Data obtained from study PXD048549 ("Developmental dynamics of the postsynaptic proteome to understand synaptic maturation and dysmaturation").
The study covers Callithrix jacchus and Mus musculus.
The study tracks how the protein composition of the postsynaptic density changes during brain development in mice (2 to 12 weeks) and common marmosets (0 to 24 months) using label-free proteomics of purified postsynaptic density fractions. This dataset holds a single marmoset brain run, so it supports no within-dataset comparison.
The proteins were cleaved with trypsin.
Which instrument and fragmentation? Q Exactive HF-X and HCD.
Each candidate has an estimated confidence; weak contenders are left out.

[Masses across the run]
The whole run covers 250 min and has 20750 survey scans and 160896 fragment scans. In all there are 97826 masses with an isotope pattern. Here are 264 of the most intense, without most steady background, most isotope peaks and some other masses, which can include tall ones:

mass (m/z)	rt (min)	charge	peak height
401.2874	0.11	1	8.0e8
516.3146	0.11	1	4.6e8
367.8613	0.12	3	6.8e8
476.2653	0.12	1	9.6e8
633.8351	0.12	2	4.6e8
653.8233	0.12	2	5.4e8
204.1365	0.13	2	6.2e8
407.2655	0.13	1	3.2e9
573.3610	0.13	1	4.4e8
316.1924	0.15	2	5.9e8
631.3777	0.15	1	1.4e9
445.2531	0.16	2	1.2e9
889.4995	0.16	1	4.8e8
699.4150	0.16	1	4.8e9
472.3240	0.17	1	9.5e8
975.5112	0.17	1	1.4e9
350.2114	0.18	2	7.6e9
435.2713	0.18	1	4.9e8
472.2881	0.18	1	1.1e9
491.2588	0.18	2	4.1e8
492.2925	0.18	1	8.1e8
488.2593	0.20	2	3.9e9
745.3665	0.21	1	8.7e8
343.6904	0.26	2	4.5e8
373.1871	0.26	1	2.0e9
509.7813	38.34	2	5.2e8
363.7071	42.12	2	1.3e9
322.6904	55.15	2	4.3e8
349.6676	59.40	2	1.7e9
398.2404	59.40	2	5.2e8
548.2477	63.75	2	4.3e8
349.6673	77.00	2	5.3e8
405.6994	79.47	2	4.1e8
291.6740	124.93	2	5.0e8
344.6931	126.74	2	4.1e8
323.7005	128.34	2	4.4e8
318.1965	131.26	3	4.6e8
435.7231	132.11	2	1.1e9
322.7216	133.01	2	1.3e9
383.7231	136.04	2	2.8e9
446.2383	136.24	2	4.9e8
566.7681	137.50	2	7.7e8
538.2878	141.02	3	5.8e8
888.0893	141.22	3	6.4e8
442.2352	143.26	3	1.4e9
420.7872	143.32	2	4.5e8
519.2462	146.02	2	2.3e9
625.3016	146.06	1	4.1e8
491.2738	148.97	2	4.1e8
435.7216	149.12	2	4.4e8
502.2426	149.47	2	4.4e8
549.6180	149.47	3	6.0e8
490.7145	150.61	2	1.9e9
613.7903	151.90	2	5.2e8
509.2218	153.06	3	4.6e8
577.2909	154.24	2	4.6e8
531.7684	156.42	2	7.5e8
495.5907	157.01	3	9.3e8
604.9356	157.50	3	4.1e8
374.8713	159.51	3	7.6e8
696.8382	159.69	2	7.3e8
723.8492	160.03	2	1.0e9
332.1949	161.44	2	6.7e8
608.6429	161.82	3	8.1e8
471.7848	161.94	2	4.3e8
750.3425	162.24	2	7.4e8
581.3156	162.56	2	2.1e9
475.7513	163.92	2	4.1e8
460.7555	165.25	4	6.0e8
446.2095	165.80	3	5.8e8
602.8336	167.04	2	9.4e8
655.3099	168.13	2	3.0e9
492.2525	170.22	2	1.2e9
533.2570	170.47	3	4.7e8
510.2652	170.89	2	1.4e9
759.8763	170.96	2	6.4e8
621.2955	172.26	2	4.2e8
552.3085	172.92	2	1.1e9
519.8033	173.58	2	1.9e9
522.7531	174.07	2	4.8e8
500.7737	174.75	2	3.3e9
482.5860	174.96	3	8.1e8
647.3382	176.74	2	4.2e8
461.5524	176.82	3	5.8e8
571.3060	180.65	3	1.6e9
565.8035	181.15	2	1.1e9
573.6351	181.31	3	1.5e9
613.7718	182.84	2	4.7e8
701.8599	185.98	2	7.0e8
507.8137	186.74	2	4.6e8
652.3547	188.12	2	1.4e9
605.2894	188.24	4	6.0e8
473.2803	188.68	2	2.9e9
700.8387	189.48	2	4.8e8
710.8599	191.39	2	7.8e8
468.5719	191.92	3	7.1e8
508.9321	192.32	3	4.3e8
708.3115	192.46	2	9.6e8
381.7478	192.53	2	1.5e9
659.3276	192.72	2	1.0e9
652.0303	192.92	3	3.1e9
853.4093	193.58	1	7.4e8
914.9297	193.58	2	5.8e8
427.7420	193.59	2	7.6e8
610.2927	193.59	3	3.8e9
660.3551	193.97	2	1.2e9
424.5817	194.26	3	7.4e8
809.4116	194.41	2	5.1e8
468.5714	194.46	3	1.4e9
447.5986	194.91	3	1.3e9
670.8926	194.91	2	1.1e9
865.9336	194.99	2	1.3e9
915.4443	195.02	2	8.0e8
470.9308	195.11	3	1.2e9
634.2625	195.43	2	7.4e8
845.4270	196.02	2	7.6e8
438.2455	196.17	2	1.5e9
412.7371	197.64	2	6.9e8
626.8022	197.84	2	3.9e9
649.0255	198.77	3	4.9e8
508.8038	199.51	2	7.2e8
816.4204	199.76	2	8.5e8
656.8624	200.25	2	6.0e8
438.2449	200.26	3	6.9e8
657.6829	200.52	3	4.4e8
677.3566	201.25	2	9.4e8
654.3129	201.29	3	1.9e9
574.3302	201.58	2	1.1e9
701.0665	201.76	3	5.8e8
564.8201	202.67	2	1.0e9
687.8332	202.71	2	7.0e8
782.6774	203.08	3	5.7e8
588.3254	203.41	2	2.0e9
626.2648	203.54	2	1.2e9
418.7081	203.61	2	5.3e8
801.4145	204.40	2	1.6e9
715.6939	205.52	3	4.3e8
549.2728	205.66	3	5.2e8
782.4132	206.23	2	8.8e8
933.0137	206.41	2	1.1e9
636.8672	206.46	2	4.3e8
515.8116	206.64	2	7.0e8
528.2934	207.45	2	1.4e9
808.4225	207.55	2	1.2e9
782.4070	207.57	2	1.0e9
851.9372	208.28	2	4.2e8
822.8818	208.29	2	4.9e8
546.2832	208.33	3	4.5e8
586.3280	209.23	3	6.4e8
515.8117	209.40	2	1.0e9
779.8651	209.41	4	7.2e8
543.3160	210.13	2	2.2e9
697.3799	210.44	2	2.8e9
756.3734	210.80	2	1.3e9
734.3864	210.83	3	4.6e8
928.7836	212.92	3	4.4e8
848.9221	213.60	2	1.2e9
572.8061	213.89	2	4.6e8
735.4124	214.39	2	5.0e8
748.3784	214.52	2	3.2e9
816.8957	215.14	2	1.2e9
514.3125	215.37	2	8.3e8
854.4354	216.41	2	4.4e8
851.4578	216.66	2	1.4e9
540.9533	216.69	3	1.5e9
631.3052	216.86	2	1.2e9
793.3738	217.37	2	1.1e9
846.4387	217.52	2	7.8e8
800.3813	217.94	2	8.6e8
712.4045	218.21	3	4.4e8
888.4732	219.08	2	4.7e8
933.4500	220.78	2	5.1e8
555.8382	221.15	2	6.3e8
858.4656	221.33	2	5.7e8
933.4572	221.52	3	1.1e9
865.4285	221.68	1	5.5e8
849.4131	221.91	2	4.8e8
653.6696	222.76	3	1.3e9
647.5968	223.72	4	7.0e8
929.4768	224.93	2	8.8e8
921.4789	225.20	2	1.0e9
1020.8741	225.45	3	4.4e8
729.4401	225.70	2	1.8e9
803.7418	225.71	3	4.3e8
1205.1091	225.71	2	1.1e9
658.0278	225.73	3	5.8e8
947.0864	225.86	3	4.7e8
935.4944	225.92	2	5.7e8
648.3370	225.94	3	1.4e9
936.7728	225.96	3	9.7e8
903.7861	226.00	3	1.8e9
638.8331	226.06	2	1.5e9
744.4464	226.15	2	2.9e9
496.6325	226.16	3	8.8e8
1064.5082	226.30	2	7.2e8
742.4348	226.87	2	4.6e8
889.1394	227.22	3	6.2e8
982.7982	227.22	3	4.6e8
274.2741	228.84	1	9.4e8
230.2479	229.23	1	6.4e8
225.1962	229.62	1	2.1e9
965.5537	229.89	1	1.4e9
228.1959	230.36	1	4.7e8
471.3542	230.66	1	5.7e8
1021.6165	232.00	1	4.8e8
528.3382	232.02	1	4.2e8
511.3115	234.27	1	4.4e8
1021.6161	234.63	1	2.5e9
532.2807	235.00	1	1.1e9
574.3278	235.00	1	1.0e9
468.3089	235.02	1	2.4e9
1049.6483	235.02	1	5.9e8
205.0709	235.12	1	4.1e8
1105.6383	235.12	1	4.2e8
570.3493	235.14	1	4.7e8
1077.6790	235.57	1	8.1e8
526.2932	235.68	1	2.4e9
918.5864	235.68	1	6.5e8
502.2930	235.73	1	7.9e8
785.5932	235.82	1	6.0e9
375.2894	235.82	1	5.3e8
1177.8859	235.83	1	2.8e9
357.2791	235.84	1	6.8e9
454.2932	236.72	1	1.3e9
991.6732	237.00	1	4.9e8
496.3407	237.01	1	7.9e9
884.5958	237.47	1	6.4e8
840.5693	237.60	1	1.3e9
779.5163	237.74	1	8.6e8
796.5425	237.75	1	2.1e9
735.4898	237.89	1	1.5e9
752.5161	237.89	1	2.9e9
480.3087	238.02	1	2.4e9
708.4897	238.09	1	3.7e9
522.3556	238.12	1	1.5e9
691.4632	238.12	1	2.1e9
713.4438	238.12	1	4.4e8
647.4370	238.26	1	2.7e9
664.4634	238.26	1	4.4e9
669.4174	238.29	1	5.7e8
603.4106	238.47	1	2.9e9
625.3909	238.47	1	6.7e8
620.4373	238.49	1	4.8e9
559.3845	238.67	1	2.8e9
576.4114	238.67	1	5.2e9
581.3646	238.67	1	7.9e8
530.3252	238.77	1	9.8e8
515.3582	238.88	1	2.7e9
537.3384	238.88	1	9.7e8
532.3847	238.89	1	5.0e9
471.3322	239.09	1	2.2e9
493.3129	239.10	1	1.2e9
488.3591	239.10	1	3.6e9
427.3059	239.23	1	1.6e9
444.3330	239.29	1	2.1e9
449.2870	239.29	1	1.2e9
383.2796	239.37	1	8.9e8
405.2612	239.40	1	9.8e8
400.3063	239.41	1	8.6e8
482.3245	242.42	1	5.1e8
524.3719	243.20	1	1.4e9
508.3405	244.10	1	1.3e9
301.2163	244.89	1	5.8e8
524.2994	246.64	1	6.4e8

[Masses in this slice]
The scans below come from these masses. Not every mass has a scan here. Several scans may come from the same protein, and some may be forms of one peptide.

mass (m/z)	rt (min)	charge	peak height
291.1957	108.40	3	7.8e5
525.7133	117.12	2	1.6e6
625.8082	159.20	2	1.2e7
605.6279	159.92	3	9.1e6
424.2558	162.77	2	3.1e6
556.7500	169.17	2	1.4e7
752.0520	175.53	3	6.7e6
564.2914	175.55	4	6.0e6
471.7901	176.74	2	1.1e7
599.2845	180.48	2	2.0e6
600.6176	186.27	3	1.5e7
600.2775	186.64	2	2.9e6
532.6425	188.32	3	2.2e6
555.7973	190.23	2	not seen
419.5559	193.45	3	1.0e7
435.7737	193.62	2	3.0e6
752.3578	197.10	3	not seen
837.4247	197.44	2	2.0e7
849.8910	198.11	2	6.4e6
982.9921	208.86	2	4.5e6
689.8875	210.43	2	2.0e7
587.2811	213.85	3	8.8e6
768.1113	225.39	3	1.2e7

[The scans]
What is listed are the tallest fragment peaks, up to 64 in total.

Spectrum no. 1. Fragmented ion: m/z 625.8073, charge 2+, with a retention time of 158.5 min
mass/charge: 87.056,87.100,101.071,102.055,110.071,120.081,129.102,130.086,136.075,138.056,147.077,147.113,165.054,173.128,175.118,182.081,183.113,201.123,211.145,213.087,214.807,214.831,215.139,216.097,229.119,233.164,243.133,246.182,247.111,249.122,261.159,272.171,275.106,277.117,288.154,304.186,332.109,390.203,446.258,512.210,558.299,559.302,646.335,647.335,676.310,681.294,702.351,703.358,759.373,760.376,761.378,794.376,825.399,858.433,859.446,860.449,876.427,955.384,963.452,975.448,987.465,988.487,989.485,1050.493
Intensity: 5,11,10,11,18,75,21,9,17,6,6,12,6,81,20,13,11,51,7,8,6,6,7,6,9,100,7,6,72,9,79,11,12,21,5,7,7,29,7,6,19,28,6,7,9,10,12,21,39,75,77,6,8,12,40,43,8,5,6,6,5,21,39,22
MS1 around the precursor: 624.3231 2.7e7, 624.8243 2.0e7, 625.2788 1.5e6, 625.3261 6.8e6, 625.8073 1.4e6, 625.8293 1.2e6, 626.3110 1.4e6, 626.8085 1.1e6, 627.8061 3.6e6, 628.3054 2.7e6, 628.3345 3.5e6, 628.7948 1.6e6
Plausible peptides:
#1 SLSSSLDDAEVK - 99%
Source protein: VAMP associated protein B and C (VAPB, U3EVL0)
Peak assignments: y1 = 147.113; y2 = 246.182; y4 = 446.258; y6 = 676.310; y8 = 876.427; y9 = 963.452; y10 = 1050.493; b2 = 201.123; b3 = 288.154; y1-H2O = 129.102; y1-NH3 = 130.086; b2-H2O = 183.113; a2 = 173.128; imm(E) = 102.055

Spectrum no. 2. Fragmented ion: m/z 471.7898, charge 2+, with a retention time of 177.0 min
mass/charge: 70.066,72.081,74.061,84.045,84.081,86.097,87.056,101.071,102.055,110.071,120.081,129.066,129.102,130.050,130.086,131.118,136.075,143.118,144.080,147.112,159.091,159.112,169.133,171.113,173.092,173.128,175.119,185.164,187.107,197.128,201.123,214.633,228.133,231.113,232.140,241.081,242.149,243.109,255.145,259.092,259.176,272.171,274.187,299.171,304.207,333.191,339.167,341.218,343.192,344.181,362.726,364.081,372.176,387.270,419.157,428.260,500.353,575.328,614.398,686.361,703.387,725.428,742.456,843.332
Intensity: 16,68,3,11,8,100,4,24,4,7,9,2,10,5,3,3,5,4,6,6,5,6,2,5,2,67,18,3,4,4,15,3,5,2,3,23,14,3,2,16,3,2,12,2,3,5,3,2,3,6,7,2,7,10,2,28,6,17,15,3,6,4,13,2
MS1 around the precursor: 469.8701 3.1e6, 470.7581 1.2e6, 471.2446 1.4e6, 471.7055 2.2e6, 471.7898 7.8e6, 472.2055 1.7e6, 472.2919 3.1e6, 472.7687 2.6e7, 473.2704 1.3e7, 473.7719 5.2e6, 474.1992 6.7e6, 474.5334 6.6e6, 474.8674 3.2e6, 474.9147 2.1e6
Plausible peptides:
#1 SLQNLIVR - 99%
Source protein: Rho guanine nucleotide exchange factor 2 (ARHGEF2, F7IDW5)
Peak assignments: y1 = 175.119; y2 = 274.187; y3 = 387.270; y4 = 500.353; y5 = 614.398; y6 = 742.456; b2 = 201.123; y6-NH3 = 725.428; a2 = 173.128; int(NL) = 228.133; int(LQ) = 242.149; int(QN) = 243.109; int(NLI) = 341.218; imm(V) = 72.081; imm(Q-NH3) = 84.045; imm(L/I) = 86.097; imm(N) = 87.056; imm(Q) = 101.071

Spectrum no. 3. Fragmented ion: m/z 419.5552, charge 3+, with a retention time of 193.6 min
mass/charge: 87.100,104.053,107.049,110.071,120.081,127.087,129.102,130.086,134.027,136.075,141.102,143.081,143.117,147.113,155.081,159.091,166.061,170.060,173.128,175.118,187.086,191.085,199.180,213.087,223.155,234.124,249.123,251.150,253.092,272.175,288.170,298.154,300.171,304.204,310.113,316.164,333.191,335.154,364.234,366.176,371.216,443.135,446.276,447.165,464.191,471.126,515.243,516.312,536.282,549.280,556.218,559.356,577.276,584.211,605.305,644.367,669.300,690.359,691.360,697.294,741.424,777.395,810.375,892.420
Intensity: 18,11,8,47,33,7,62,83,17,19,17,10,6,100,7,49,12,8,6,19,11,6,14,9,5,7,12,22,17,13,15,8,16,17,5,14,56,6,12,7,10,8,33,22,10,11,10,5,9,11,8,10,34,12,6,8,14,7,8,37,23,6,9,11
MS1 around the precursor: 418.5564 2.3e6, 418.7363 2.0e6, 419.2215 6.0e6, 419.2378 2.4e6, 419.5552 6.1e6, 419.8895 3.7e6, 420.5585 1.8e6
Plausible peptides:
#1 LIHDGC(+58.01)LLWK via the M+1 peak - 99%
Source protein: Rho guanine nucleotide exchange factor 2 (ARHGEF2, F7IDW5)
Peak assignments: y1 = 147.113; y2 = 333.191; y3 = 446.276; y4 = 559.356; y6 = 777.395; y7 = 892.420; y8^2 = 515.243; b3 = 364.234; b5 = 536.282; b6 = 697.294; b7 = 810.375; y1-H2O = 129.102; y1-NH3 = 130.086; y2-NH3 = 316.164; a2 = 199.180; a6 = 669.300; int(IH-CO) = 223.155; int(IH) = 251.150; int(HD) = 253.092; int(LW-CO) = 272.175; int(LW) = 300.171; int(HDG) = 310.113; int(IHD) = 366.176; int(HDGC(+58.01)) = 471.126; imm(H) = 110.071; imm(W) = 159.091

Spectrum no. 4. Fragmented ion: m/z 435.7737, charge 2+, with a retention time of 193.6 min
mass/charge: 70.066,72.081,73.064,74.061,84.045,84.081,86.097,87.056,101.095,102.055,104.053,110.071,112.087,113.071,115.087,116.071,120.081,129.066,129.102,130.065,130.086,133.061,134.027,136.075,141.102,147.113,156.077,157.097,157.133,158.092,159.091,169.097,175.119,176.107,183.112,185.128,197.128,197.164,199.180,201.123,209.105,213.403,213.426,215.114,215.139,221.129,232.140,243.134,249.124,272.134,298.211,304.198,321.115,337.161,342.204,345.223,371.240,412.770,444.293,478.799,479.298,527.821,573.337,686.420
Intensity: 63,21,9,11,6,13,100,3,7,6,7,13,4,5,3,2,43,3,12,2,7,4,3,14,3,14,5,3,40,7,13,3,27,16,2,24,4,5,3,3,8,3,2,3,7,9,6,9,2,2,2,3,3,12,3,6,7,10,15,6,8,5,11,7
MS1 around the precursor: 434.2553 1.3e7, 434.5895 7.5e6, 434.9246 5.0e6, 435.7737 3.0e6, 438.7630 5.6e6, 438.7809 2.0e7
Plausible peptides:
#1 ALLEVLGR - 99%
Source protein: Hydroxyacylglutathione hydrolase, mitochondrial (HAGH, U3D9A0)
Peak assignments: y1 = 175.119; y2 = 232.140; y3 = 345.223; y4 = 444.293; y5 = 573.337; y6 = 686.420; b2 = 185.128; b3 = 298.211; y1-NH3 = 158.092; y2-NH3 = 215.114; a2 = 157.133; int(LEV) = 342.204; imm(V) = 72.081; imm(E-H2O) = 84.045; imm(L/I) = 86.097; imm(E) = 102.055; imm(R-NH3) = 112.087

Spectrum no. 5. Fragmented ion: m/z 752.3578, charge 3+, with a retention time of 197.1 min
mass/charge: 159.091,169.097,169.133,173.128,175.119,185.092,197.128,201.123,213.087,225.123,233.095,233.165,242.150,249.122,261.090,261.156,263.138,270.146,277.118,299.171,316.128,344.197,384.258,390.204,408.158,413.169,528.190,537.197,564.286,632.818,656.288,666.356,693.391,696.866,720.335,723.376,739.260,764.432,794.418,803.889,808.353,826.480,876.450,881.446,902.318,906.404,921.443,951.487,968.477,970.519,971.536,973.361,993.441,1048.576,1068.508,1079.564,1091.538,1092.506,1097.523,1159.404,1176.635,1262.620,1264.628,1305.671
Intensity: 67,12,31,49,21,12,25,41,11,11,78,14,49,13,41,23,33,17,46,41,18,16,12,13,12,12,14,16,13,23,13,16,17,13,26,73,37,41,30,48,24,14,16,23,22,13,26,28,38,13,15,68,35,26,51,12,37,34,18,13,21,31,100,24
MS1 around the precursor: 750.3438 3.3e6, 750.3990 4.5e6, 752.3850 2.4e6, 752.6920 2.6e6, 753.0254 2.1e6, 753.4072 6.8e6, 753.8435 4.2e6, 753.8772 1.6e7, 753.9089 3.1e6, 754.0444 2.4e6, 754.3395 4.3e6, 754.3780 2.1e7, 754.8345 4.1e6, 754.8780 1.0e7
Plausible peptides:
#1 C(+58.01)VFELPAENDKPHDVEINK - 90%
Source protein: VAMP associated protein B and C (VAPB, U3EVL0)
Peak assignments: y2 = 261.156; y8 = 951.487; b2 = 261.090; b3 = 408.158; b4 = 537.197; a2 = 233.095

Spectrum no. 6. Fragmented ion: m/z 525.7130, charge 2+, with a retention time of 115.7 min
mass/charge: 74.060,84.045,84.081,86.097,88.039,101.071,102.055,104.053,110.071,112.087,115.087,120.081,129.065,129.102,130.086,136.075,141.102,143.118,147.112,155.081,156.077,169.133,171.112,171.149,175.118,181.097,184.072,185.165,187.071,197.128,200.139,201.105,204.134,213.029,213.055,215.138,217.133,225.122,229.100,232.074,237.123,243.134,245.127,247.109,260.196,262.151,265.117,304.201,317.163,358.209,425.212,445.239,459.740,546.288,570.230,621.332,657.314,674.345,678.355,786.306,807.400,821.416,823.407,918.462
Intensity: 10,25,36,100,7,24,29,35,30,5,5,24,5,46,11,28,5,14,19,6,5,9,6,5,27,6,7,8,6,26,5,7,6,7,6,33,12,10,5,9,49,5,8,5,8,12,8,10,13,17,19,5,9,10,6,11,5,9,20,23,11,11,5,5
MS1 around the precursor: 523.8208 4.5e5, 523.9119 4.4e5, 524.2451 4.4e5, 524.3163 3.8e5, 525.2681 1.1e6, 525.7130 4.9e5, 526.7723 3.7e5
Plausible peptides:
#1 TYSEFC(+58.01)SR - 98%
Source protein: Rho guanine nucleotide exchange factor 2 (ARHGEF2, F7IDW5)
Peak assignments: y1 = 175.118; y2 = 262.151; y4 = 570.230; y6 = 786.306; b2 = 265.117; y2-NH3 = 245.127; b2-H2O = 247.109; a1 = 74.060; a2 = 237.123; imm(E-H2O) = 84.045; imm(E) = 102.055; imm(R-NH3) = 112.087; imm(F) = 120.081; imm(Y) = 136.075
Another precursor seems to contribute: ELEGPVYSR/2 at m/z 525.27, with b2 = 243.134; y3 = 425.212; y5 = 621.332; y6 = 678.355; y7 = 807.400

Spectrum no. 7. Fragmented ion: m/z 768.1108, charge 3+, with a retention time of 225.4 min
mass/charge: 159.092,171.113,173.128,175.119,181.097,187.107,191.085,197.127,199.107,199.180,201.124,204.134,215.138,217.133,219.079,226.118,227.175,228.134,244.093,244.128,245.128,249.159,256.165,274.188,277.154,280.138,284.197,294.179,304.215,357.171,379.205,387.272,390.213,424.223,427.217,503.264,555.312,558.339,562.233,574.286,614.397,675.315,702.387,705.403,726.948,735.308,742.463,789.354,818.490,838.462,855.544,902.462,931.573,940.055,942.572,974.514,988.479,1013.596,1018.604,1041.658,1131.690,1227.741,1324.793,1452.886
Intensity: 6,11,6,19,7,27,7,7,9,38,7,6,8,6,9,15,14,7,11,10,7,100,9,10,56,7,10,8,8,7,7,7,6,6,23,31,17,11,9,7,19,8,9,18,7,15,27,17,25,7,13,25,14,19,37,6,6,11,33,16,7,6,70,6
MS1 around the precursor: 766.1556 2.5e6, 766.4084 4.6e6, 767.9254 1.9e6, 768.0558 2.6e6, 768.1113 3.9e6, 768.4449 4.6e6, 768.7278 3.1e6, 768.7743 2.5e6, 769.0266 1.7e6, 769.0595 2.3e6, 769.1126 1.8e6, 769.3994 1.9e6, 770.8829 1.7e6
Relative to scan 2, the neutral mass is about 1359.75 Da heavier. The peaks in common include scan 2's y1, y2, y3, y5 and y6.
Plausible peptides:
#1 YIFPTLDKPSVVSLQNLIVR - 99%
Source protein: Rho guanine nucleotide exchange factor 2 (ARHGEF2, F7IDW5)
Peak assignments: y1 = 175.119; y2 = 274.188; y3 = 387.272; y5 = 614.397; y6 = 742.463; y7 = 855.544; y8 = 942.572; y11 = 1227.741; y12 = 1324.793; y13 = 1452.886; y13^2 = 726.948; y17^2 = 940.055; y18^2 = 1013.596; b2 = 277.154; b3 = 424.223; b4-H2O = 503.264; a2 = 249.159; int(PT-CO) = 171.113; int(SL-CO) = 173.128; int(PT-H2O) = 181.097; int(SV) = 187.107; int(TL-H2O) = 197.127; int(PT) = 199.107; int(LI-CO) = 199.180; int(SL) = 201.124; int(TL) = 215.138; int(FP-CO) = 217.133; int(LI) = 227.175; int(NL) = 228.134; int(DK) = 244.128; int(FP) = 245.128; int(PTLD) = 427.217; int(PTLDK) = 555.312
Another precursor seems to contribute: SMANLSILFGQVVR/2 at m/z 767.92, with b2 = 219.079; y5 = 558.339; y6 = 705.403; y7 = 818.490; y8 = 931.573; y9 = 1018.604; y10 = 1131.690

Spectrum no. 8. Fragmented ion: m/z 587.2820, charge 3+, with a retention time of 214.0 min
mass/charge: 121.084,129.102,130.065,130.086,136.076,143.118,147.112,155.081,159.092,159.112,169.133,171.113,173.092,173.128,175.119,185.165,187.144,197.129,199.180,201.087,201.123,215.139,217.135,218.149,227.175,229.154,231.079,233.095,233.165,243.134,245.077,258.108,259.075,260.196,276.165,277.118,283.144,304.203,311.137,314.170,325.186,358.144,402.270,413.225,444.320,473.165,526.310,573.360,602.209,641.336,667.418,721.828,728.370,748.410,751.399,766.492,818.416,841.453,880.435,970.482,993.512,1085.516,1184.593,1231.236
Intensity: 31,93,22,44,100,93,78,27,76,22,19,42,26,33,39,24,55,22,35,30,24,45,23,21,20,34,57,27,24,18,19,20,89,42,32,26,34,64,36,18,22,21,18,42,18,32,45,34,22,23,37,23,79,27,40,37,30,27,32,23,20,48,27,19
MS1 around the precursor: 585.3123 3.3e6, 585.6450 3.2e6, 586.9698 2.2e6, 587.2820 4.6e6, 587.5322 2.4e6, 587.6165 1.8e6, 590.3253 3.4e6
Plausible peptides:
#1 GLFPC(+58.01)VDELSDIHTR - 99%
Source protein: Rho guanine nucleotide exchange factor 2 (ARHGEF2, F7IDW5)
Peak assignments: y1 = 175.119; y2 = 276.165; y3 = 413.225; y4 = 526.310; y5 = 641.336; y6 = 728.370; y7 = 841.453; y9 = 1085.516; y10 = 1184.593; y12^2 = 721.828; b2 = 171.113; a2 = 143.118; int(PC(+58.01)V) = 358.144; int(PC(+58.01)VDE) = 602.209

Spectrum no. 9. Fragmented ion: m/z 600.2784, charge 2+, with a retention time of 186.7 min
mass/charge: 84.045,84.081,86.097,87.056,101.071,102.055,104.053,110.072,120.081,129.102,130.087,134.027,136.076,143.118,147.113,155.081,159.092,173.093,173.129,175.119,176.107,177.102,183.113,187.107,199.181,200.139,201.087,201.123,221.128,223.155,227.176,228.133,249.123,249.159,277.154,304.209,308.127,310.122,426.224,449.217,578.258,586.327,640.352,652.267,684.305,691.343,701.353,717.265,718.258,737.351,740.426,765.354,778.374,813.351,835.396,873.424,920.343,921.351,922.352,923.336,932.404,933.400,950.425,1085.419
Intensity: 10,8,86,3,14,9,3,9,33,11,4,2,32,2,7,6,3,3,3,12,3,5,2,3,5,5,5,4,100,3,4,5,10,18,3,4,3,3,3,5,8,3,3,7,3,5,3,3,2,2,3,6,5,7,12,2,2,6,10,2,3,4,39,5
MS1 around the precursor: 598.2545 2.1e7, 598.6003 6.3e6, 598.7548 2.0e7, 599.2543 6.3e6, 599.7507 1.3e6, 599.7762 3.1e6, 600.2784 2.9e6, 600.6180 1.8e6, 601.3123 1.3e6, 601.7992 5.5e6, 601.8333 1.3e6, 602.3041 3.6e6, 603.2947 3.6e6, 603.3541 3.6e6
Plausible peptides:
#1 TFN(+0.98)GSIELC(+58.01)R via the M+1 peak - 85%
#2 something unlisted - 15%
Source protein: Rho guanine nucleotide exchange factor 2 (ARHGEF2, F7IDW5)
Peak assignments: y1 = 175.119; y3 = 449.217; y4 = 578.258; y5 = 691.343; y6 = 778.374; y7 = 835.396; y8 = 950.425; b2 = 249.123; y8-H2O = 932.404; y8-NH3 = 933.400; a2 = 221.128; int(SI-CO) = 173.129; int(SI-H2O) = 183.113; int(SI) = 201.123; imm(E-H2O) = 84.045; imm(L/I) = 86.097; imm(E) = 102.055; imm(F) = 120.081

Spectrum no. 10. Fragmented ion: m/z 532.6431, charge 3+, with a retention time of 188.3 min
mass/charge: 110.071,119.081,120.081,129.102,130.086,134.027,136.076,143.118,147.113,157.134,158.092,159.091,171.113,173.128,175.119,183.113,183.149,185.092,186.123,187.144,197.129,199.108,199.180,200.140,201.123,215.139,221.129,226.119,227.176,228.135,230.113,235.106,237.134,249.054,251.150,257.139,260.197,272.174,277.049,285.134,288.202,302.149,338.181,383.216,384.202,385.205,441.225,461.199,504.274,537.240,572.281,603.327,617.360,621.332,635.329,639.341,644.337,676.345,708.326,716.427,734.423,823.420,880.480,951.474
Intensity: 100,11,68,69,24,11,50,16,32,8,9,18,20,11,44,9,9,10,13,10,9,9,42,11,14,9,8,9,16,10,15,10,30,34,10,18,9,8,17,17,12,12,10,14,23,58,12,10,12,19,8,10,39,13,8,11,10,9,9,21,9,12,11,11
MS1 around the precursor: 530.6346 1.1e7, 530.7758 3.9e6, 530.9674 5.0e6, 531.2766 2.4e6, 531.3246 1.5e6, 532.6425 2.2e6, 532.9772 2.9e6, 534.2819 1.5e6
Plausible peptides:
#1 VTHLSTLQVGSLNVK - 90%
Source protein: Hydroxyacylglutathione hydrolase, mitochondrial (HAGH, U3D9A0)
Peak assignments: y1 = 147.113; y6 = 617.360; y7 = 716.427; b2 = 201.123; b3 = 338.181; b6 = 639.341; b8 = 880.480; y1-H2O = 129.102; y1-NH3 = 130.086; b2-H2O = 183.113; b6-H2O = 621.332; b7-H2O = 734.423; a2 = 173.128; imm(H) = 110.071

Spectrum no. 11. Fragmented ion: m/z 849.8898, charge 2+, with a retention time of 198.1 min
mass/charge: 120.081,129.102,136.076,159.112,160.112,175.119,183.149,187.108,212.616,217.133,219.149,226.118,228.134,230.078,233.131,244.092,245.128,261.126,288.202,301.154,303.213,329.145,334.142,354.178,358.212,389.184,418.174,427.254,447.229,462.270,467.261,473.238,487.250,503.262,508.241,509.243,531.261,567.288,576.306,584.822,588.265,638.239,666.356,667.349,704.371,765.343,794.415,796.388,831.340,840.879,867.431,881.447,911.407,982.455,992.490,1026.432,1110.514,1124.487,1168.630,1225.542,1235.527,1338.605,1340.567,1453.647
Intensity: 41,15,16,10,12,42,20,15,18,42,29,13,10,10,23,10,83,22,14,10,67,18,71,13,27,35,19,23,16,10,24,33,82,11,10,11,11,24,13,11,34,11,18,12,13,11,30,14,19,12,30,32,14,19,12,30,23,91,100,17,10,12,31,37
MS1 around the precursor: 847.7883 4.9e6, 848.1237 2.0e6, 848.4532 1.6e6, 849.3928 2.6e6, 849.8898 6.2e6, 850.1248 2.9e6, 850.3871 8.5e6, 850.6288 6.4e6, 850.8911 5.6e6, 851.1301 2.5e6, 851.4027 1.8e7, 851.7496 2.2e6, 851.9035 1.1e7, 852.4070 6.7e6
Plausible peptides:
#1 SVM(+15.99)LQPFDYDPNEK - 80%
#2 something unlisted - 20%
Source protein: VAMP associated protein B and C (VAPB, U3EVL0) (or a close relative), if the peptide is right
Peak assignments: y4 = 487.250; y6 = 765.343; y9 = 1124.487; b2 = 187.108; b3 = 334.142; b4 = 447.229; y1-H2O = 129.102; y10-NH3 = 1235.527; a2 = 159.112; precursor-H2O^2 = 840.879; int(M(+15.99)LQ) = 389.184; imm(F) = 120.081; imm(Y) = 136.076

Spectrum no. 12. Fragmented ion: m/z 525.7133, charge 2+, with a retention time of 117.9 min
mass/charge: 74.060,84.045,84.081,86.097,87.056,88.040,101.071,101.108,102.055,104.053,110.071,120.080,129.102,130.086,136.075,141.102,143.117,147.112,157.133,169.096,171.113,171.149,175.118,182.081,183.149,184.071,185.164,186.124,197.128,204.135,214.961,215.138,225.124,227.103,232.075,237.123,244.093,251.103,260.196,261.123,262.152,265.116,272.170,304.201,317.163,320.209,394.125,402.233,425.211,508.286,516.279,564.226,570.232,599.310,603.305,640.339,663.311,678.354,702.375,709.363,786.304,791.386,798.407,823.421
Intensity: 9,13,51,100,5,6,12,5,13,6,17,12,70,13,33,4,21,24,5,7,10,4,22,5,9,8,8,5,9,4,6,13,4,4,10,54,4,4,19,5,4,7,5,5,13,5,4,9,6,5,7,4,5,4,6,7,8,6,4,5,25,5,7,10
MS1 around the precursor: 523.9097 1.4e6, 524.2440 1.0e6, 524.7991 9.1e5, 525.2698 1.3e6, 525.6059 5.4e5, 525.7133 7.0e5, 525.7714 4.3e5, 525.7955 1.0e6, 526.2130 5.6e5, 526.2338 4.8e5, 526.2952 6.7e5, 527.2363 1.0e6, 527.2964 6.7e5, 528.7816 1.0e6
The same precursor as scan 6, but 2 min later. The peaks in common include scan 6's b2, y1, y2, y4 and y6.
Plausible peptides:
#1 TYSEFC(+58.01)SR - 99%
Source protein: Rho guanine nucleotide exchange factor 2 (ARHGEF2, F7IDW5)
Peak assignments: y1 = 175.118; y2 = 262.152; y4 = 570.232; y6 = 786.304; b2 = 265.116; a1 = 74.060; a2 = 237.123; imm(E-H2O) = 84.045; imm(E) = 102.055; imm(F) = 120.080; imm(Y) = 136.075
Another precursor seems to contribute: RPISADSAIM(+15.99)NPASK/3 at m/z 525.27, with y1 = 147.112; y4 = 402.233; y5 = 516.279; b6 = 640.339; y6 = 663.311; b8 = 798.407

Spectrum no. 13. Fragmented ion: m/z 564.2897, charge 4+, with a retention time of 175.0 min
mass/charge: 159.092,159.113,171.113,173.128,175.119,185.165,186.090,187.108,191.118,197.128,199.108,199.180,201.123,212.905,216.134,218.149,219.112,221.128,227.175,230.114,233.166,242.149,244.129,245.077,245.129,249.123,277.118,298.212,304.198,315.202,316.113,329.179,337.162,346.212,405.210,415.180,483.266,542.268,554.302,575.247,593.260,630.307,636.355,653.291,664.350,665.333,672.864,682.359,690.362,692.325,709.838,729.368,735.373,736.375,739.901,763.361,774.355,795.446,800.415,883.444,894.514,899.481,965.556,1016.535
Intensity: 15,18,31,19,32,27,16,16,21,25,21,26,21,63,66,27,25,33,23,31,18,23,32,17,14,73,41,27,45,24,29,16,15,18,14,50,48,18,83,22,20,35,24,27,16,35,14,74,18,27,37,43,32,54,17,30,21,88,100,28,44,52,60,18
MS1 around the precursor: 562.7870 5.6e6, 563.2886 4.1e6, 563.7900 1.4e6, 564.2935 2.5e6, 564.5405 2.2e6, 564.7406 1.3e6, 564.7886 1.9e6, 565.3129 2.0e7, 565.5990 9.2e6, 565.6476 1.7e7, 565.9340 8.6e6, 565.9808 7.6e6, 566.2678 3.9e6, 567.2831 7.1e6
Plausible peptides:
#1 KTC(+58.01)TTVAFTQVNAEDKGALAK - 90%
Source protein: 60S ribosomal protein L7a (A0A2R8MNC4)
Peak assignments: y2 = 218.149; y10 = 1016.535; y13^2 = 672.864; b5 = 593.260; b6 = 692.325; b7 = 763.361; y2-NH3 = 201.123; y13-NH3^2 = 664.350; b5-H2O = 575.247; a7 = 735.373

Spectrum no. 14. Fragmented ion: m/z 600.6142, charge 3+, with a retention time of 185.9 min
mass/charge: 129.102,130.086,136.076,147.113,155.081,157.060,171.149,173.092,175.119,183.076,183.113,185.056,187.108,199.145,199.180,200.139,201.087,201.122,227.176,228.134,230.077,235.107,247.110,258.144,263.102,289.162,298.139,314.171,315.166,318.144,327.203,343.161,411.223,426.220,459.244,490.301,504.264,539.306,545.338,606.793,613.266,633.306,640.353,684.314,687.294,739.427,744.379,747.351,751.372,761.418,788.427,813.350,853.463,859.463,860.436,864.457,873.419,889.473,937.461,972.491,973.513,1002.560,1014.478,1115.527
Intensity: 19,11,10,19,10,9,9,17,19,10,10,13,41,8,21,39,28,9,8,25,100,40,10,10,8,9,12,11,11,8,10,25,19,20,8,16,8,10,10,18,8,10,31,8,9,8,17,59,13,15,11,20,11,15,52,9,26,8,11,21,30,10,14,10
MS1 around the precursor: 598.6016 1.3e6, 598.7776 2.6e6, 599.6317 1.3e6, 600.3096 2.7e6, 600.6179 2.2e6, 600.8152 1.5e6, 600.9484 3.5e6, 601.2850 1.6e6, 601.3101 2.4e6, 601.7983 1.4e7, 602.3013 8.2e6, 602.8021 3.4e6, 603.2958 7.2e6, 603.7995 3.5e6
Plausible peptides:
#1 EALIC(+58.01)PTC(+58.01)NVTIHNR - 90%
Source protein: Rho guanine nucleotide exchange factor 2 (ARHGEF2, F7IDW5)
Peak assignments: y1 = 175.119; y2 = 289.162; y3 = 426.220; y4 = 539.306; y5 = 640.353; y6 = 739.427; y7 = 853.463; y8 = 1014.478; y9 = 1115.527; y10^2 = 606.793; y11^2 = 687.294; b2 = 201.087; b3 = 314.171; b2-H2O = 183.076; a2 = 173.092; int(NVT) = 315.166

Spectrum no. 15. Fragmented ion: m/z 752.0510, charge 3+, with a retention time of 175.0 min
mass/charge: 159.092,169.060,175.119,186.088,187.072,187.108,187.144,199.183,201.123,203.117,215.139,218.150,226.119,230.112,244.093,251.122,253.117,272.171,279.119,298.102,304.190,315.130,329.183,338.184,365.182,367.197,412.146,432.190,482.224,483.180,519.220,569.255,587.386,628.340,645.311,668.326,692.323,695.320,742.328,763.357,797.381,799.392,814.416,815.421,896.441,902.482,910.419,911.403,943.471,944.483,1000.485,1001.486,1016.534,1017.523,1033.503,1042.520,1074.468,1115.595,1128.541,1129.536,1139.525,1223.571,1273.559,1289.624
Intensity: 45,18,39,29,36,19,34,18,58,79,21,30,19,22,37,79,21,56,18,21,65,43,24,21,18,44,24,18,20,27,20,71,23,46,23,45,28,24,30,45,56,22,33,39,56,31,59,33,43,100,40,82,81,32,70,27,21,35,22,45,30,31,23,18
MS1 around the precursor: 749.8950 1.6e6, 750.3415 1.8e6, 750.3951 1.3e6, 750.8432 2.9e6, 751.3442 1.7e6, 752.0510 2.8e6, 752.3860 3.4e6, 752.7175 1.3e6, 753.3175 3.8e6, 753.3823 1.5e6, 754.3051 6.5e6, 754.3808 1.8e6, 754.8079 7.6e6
The same neutral mass as scan 13, in a different charge state and at about the same time. Shared peaks include scan 13's b6, b7, y2 and y10.
Plausible peptides:
#1 KTC(+58.01)TTVAFTQVNAEDKGALAK - 90%
Source protein: 60S ribosomal protein L7a (A0A2R8MNC4)
Peak assignments: y2 = 218.150; y6 = 587.386; y9 = 902.482; y10 = 1016.534; y11 = 1115.595; b6 = 692.323; b7 = 763.357; b8 = 910.419; b10 = 1139.525; y2-NH3 = 201.123; y8-NH3 = 814.416; b12-NH3^2 = 668.326

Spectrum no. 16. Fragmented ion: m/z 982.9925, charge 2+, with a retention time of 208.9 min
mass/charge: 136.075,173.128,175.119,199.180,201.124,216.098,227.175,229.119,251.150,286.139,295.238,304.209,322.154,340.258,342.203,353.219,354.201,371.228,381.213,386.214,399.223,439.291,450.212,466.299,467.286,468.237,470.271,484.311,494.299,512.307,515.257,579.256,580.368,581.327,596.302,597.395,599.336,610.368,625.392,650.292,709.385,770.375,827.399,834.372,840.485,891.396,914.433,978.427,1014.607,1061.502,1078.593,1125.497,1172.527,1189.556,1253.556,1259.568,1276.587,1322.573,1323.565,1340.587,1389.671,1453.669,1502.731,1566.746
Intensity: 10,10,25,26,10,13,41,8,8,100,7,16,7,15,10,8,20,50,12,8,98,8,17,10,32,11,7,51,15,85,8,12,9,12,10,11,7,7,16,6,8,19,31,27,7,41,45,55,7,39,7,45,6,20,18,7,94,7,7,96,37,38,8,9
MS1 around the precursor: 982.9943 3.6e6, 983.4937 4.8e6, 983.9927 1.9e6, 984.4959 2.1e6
Plausible peptides:
#1 LGDLLISQFSGPSAEQM(+15.99)R - 99%
Source protein: Rho guanine nucleotide exchange factor 2 (ARHGEF2, F7IDW5)
Peak assignments: y1 = 175.119; y2 = 322.154; y3 = 450.212; y4 = 579.256; y5 = 650.292; y7 = 834.372; y8 = 891.396; y9 = 978.427; y10 = 1125.497; y11 = 1253.556; y12 = 1340.587; y13 = 1453.669; y14 = 1566.746; b3 = 286.139; b4 = 399.223; b5 = 512.307; b6 = 625.392; b8 = 840.485; y3-CH4SO = 386.214; y4-CH4SO = 515.257; y7-CH4SO = 770.375; y8-CH4SO = 827.399; y9-CH4SO = 914.433; y10-CH4SO = 1061.502; y11-CH4SO = 1189.556; y12-CH4SO = 1276.587; y12-H2O = 1322.573; y12-NH3 = 1323.565; y13-CH4SO = 1389.671; b4-H2O = 381.213; b5-H2O = 494.299; a4 = 371.228; a5 = 484.311; a6 = 597.395; int(IS-CO) = 173.128; int(LL-CO) = 199.180; int(IS) = 201.124; int(SQ) = 216.098; int(LL) = 227.175; int(DL) = 229.119; int(LLI) = 340.258; int(DLL) = 342.203

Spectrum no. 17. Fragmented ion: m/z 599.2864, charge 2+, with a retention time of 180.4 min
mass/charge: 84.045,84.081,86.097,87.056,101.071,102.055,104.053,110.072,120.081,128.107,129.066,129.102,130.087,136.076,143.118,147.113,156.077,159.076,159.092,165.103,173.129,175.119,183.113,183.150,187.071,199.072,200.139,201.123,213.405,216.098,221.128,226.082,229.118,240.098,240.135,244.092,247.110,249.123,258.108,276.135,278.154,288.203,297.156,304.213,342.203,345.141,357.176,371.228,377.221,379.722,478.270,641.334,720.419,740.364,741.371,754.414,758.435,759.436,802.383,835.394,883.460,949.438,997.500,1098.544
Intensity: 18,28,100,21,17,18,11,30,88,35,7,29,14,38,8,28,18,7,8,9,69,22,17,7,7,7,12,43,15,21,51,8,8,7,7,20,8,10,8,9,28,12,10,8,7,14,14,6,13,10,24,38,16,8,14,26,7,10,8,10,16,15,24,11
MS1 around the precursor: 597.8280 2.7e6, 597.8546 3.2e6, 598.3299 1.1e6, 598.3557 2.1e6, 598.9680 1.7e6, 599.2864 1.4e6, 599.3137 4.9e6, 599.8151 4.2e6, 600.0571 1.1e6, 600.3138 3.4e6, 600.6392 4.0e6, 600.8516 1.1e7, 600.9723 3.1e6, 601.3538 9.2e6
Plausible peptides:
#1 TFNGSIELC(+58.01)R - 90%
Source protein: Rho guanine nucleotide exchange factor 2 (ARHGEF2, F7IDW5)
Peak assignments: y1 = 175.119; y7 = 835.394; y8 = 949.438; b2 = 249.123; a2 = 221.128; imm(E-H2O) = 84.045; imm(L/I) = 86.097; imm(N) = 87.056; imm(E) = 102.055; imm(F) = 120.081
Another precursor seems to contribute: VTNELYTVMK/2 at m/z 599.31, with y1 = 147.113; b2 = 201.123; y2 = 278.154; y3 = 377.221; y4 = 478.270; y5 = 641.334; y6 = 754.414; y7 = 883.460; y8 = 997.500; y9 = 1098.544

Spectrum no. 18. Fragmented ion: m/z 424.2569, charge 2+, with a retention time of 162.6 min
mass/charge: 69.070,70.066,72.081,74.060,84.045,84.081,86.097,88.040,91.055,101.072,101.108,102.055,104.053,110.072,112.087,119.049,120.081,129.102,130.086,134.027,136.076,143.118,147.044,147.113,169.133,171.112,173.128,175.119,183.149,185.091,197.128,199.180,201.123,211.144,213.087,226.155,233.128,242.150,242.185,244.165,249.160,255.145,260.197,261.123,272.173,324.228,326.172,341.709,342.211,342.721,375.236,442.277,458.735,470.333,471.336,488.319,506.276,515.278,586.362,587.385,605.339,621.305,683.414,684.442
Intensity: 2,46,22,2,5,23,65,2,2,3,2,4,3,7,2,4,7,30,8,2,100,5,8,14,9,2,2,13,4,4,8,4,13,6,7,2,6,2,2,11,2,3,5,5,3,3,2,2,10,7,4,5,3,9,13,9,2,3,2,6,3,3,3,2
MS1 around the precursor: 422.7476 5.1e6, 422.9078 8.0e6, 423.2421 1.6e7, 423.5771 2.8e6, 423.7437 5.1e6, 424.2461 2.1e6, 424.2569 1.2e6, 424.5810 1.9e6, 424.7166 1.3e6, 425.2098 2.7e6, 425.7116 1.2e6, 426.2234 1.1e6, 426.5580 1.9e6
Plausible peptides:
#1 YPVLLSR - 98%
Source protein: Rho guanine nucleotide exchange factor 2 (ARHGEF2, F7IDW5)
Peak assignments: y1 = 175.119; y3 = 375.236; y4 = 488.319; y5 = 587.385; y6 = 684.442; y6^2 = 342.721; b2 = 261.123; b5 = 586.362; a2 = 233.128; int(PV-CO) = 169.133; int(LS-CO) = 173.128; int(PV) = 197.128; int(LS) = 201.123; imm(P) = 70.066; imm(V) = 72.081; imm(L/I) = 86.097; imm(R-NH3) = 112.087; imm(Y) = 136.076

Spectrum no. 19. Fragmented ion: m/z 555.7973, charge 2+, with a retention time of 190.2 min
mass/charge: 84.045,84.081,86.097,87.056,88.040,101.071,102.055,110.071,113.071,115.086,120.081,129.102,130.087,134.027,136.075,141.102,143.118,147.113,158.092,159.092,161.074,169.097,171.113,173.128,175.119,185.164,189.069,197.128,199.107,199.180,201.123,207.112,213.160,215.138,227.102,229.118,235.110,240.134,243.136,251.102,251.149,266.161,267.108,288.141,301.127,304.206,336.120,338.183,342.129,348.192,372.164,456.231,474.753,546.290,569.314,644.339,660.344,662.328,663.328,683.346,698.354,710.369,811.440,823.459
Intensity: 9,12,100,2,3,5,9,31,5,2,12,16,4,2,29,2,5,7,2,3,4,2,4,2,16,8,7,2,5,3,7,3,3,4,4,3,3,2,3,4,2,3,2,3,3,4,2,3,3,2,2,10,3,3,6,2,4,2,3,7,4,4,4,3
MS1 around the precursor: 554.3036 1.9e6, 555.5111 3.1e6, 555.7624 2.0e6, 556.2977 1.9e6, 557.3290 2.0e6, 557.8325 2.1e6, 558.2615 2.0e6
Plausible peptides:
#1 GMVLSAEYIK - 90%
Source protein: Diacylglycerol lipase-alpha (DAGLA, F7F864)
Peak assignments: y1 = 147.113; y6 = 710.369; y7 = 823.459; b2 = 189.069; b3 = 288.141; y1-H2O = 129.102; y1-NH3 = 130.087; a2 = 161.074; imm(E-H2O) = 84.045; imm(K-NH3) = 84.081; imm(L/I) = 86.097; imm(E) = 102.055; imm(Y) = 136.075
Another precursor seems to contribute: VAYHPYPEDYGDIEIGSHR/4 at m/z 555.26, with b2 = 171.113; y1 = 175.119; y4 = 456.231; y5 = 569.314; y6 = 698.354; y7 = 811.440

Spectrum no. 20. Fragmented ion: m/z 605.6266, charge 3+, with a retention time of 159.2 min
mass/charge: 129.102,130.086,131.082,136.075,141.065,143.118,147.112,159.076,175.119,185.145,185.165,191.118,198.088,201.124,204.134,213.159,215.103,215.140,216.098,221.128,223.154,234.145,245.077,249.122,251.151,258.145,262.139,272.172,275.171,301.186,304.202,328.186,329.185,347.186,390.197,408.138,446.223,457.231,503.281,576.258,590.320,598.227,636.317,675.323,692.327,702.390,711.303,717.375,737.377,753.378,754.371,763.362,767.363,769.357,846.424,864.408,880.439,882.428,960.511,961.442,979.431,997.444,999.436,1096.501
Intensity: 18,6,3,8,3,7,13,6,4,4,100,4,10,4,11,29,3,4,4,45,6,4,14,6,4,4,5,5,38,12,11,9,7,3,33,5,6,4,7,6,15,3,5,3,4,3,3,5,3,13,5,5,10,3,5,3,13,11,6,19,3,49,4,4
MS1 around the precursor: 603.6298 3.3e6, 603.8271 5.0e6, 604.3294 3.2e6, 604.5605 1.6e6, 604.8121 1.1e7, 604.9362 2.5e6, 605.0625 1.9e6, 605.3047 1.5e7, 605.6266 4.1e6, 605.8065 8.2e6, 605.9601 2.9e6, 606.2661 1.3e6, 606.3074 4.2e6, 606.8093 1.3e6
Plausible peptides:
#1 KTC(+58.01)TTVAFTQVNAEDK via the M+1 peak - 80%
#2 something unlisted - 20%
Source protein: 60S ribosomal protein L7a (A0A2R8MNC4), if the peptide is right
Peak assignments: y1 = 147.112; y2 = 262.139; y5 = 576.258; y6 = 675.323; b6 = 692.327; b7 = 763.362; y1-H2O = 129.102; y1-NH3 = 130.086

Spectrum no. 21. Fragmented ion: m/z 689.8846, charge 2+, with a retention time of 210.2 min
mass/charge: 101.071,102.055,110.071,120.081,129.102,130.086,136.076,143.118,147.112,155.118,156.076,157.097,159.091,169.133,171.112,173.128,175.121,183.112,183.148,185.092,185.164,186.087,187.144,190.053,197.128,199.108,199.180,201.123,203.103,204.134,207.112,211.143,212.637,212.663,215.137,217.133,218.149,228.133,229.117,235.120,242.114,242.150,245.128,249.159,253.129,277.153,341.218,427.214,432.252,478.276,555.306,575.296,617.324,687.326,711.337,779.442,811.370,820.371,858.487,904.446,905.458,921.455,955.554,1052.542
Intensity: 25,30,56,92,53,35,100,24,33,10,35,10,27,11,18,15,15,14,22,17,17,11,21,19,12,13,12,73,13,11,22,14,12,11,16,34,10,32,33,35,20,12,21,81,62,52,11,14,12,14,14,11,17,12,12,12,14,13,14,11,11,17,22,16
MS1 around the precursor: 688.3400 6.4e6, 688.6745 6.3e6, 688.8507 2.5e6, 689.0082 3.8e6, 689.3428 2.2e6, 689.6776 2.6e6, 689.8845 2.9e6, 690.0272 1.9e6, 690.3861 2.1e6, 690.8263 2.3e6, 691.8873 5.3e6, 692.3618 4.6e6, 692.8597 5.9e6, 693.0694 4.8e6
Plausible peptides:
#1 YIFPTLDKPSVV - 35%
#2 something unlisted - 65%
Source protein: Rho guanine nucleotide exchange factor 2 (ARHGEF2, F7IDW5), if the peptide is right
Peak assignments: y8 = 858.487; y9 = 955.554; y9^2 = 478.276; b2 = 277.153; a2 = 249.159; imm(F) = 120.081; imm(Y) = 136.076

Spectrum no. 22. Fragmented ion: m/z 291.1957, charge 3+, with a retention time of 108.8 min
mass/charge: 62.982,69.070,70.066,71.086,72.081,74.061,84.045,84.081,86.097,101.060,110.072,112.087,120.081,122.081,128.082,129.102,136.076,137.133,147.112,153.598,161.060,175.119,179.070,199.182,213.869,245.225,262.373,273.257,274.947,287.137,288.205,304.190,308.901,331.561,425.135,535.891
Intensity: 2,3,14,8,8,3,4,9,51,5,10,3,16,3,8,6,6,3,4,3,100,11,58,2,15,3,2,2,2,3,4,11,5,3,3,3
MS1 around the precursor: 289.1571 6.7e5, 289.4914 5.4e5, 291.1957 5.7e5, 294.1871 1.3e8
Plausible peptides: no peptide assigned

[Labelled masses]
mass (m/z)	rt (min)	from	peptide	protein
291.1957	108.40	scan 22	unknown	-
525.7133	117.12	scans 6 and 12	TYSEFC(+58.01)SR	ARHGEF2
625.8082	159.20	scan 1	SLSSSLDDAEVK	VAPB
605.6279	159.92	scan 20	KTC(+58.01)TTVAFTQVNAEDK via the M+1 peak (uncertain)	60S ribosomal protein L7a (A0A2R8MNC4), if the peptide is right
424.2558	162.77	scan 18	YPVLLSR	ARHGEF2
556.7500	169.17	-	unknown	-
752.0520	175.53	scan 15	KTC(+58.01)TTVAFTQVNAEDKGALAK	60S ribosomal protein L7a (A0A2R8MNC4)
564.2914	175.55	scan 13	KTC(+58.01)TTVAFTQVNAEDKGALAK	60S ribosomal protein L7a (A0A2R8MNC4)
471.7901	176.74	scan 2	SLQNLIVR	ARHGEF2
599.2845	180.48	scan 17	TFNGSIELC(+58.01)R	ARHGEF2
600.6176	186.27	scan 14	EALIC(+58.01)PTC(+58.01)NVTIHNR	ARHGEF2
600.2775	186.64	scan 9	TFN(+0.98)GSIELC(+58.01)R via the M+1 peak	ARHGEF2
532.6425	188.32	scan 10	VTHLSTLQVGSLNVK	HAGH
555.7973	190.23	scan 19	GMVLSAEYIK	DAGLA
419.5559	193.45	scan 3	LIHDGC(+58.01)LLWK via the M+1 peak	ARHGEF2
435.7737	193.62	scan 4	ALLEVLGR	HAGH
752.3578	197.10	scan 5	C(+58.01)VFELPAENDKPHDVEINK	VAPB
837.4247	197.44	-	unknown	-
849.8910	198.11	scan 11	SVM(+15.99)LQPFDYDPNEK (uncertain)	VAPB (or a close relative), if the peptide is right
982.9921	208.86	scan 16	LGDLLISQFSGPSAEQM(+15.99)R	ARHGEF2
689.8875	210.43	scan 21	YIFPTLDKPSVV (only a guess)	ARHGEF2, if the peptide is right
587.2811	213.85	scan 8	GLFPC(+58.01)VDELSDIHTR	ARHGEF2
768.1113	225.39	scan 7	YIFPTLDKPSVVSLQNLIVR	ARHGEF2

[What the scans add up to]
- Scans 1 and 5: 2 peptides of VAMP associated protein B and C (VAPB, U3EVL0). These scans cover residues 121-139 and 156-167 of its 243 residues. Scan 11 may belong here too.
- Scans 2, 3, 6, 7, 8, 9, 12, 14, 16, 17 and 18: 9 peptides of Rho guanine nucleotide exchange factor 2 (ARHGEF2, F7IDW5). These scans cover residues 205-219, 419-433, 459-476, 478-485, 535-541, 614-623, 651-670 and 848-857 of its 1127 residues. Scan 21 may belong here too.
- Scans 4 and 10: 2 peptides of Hydroxyacylglutathione hydrolase, mitochondrial (HAGH, U3D9A0). These scans cover residues 137-151 and 203-210 of its 308 residues.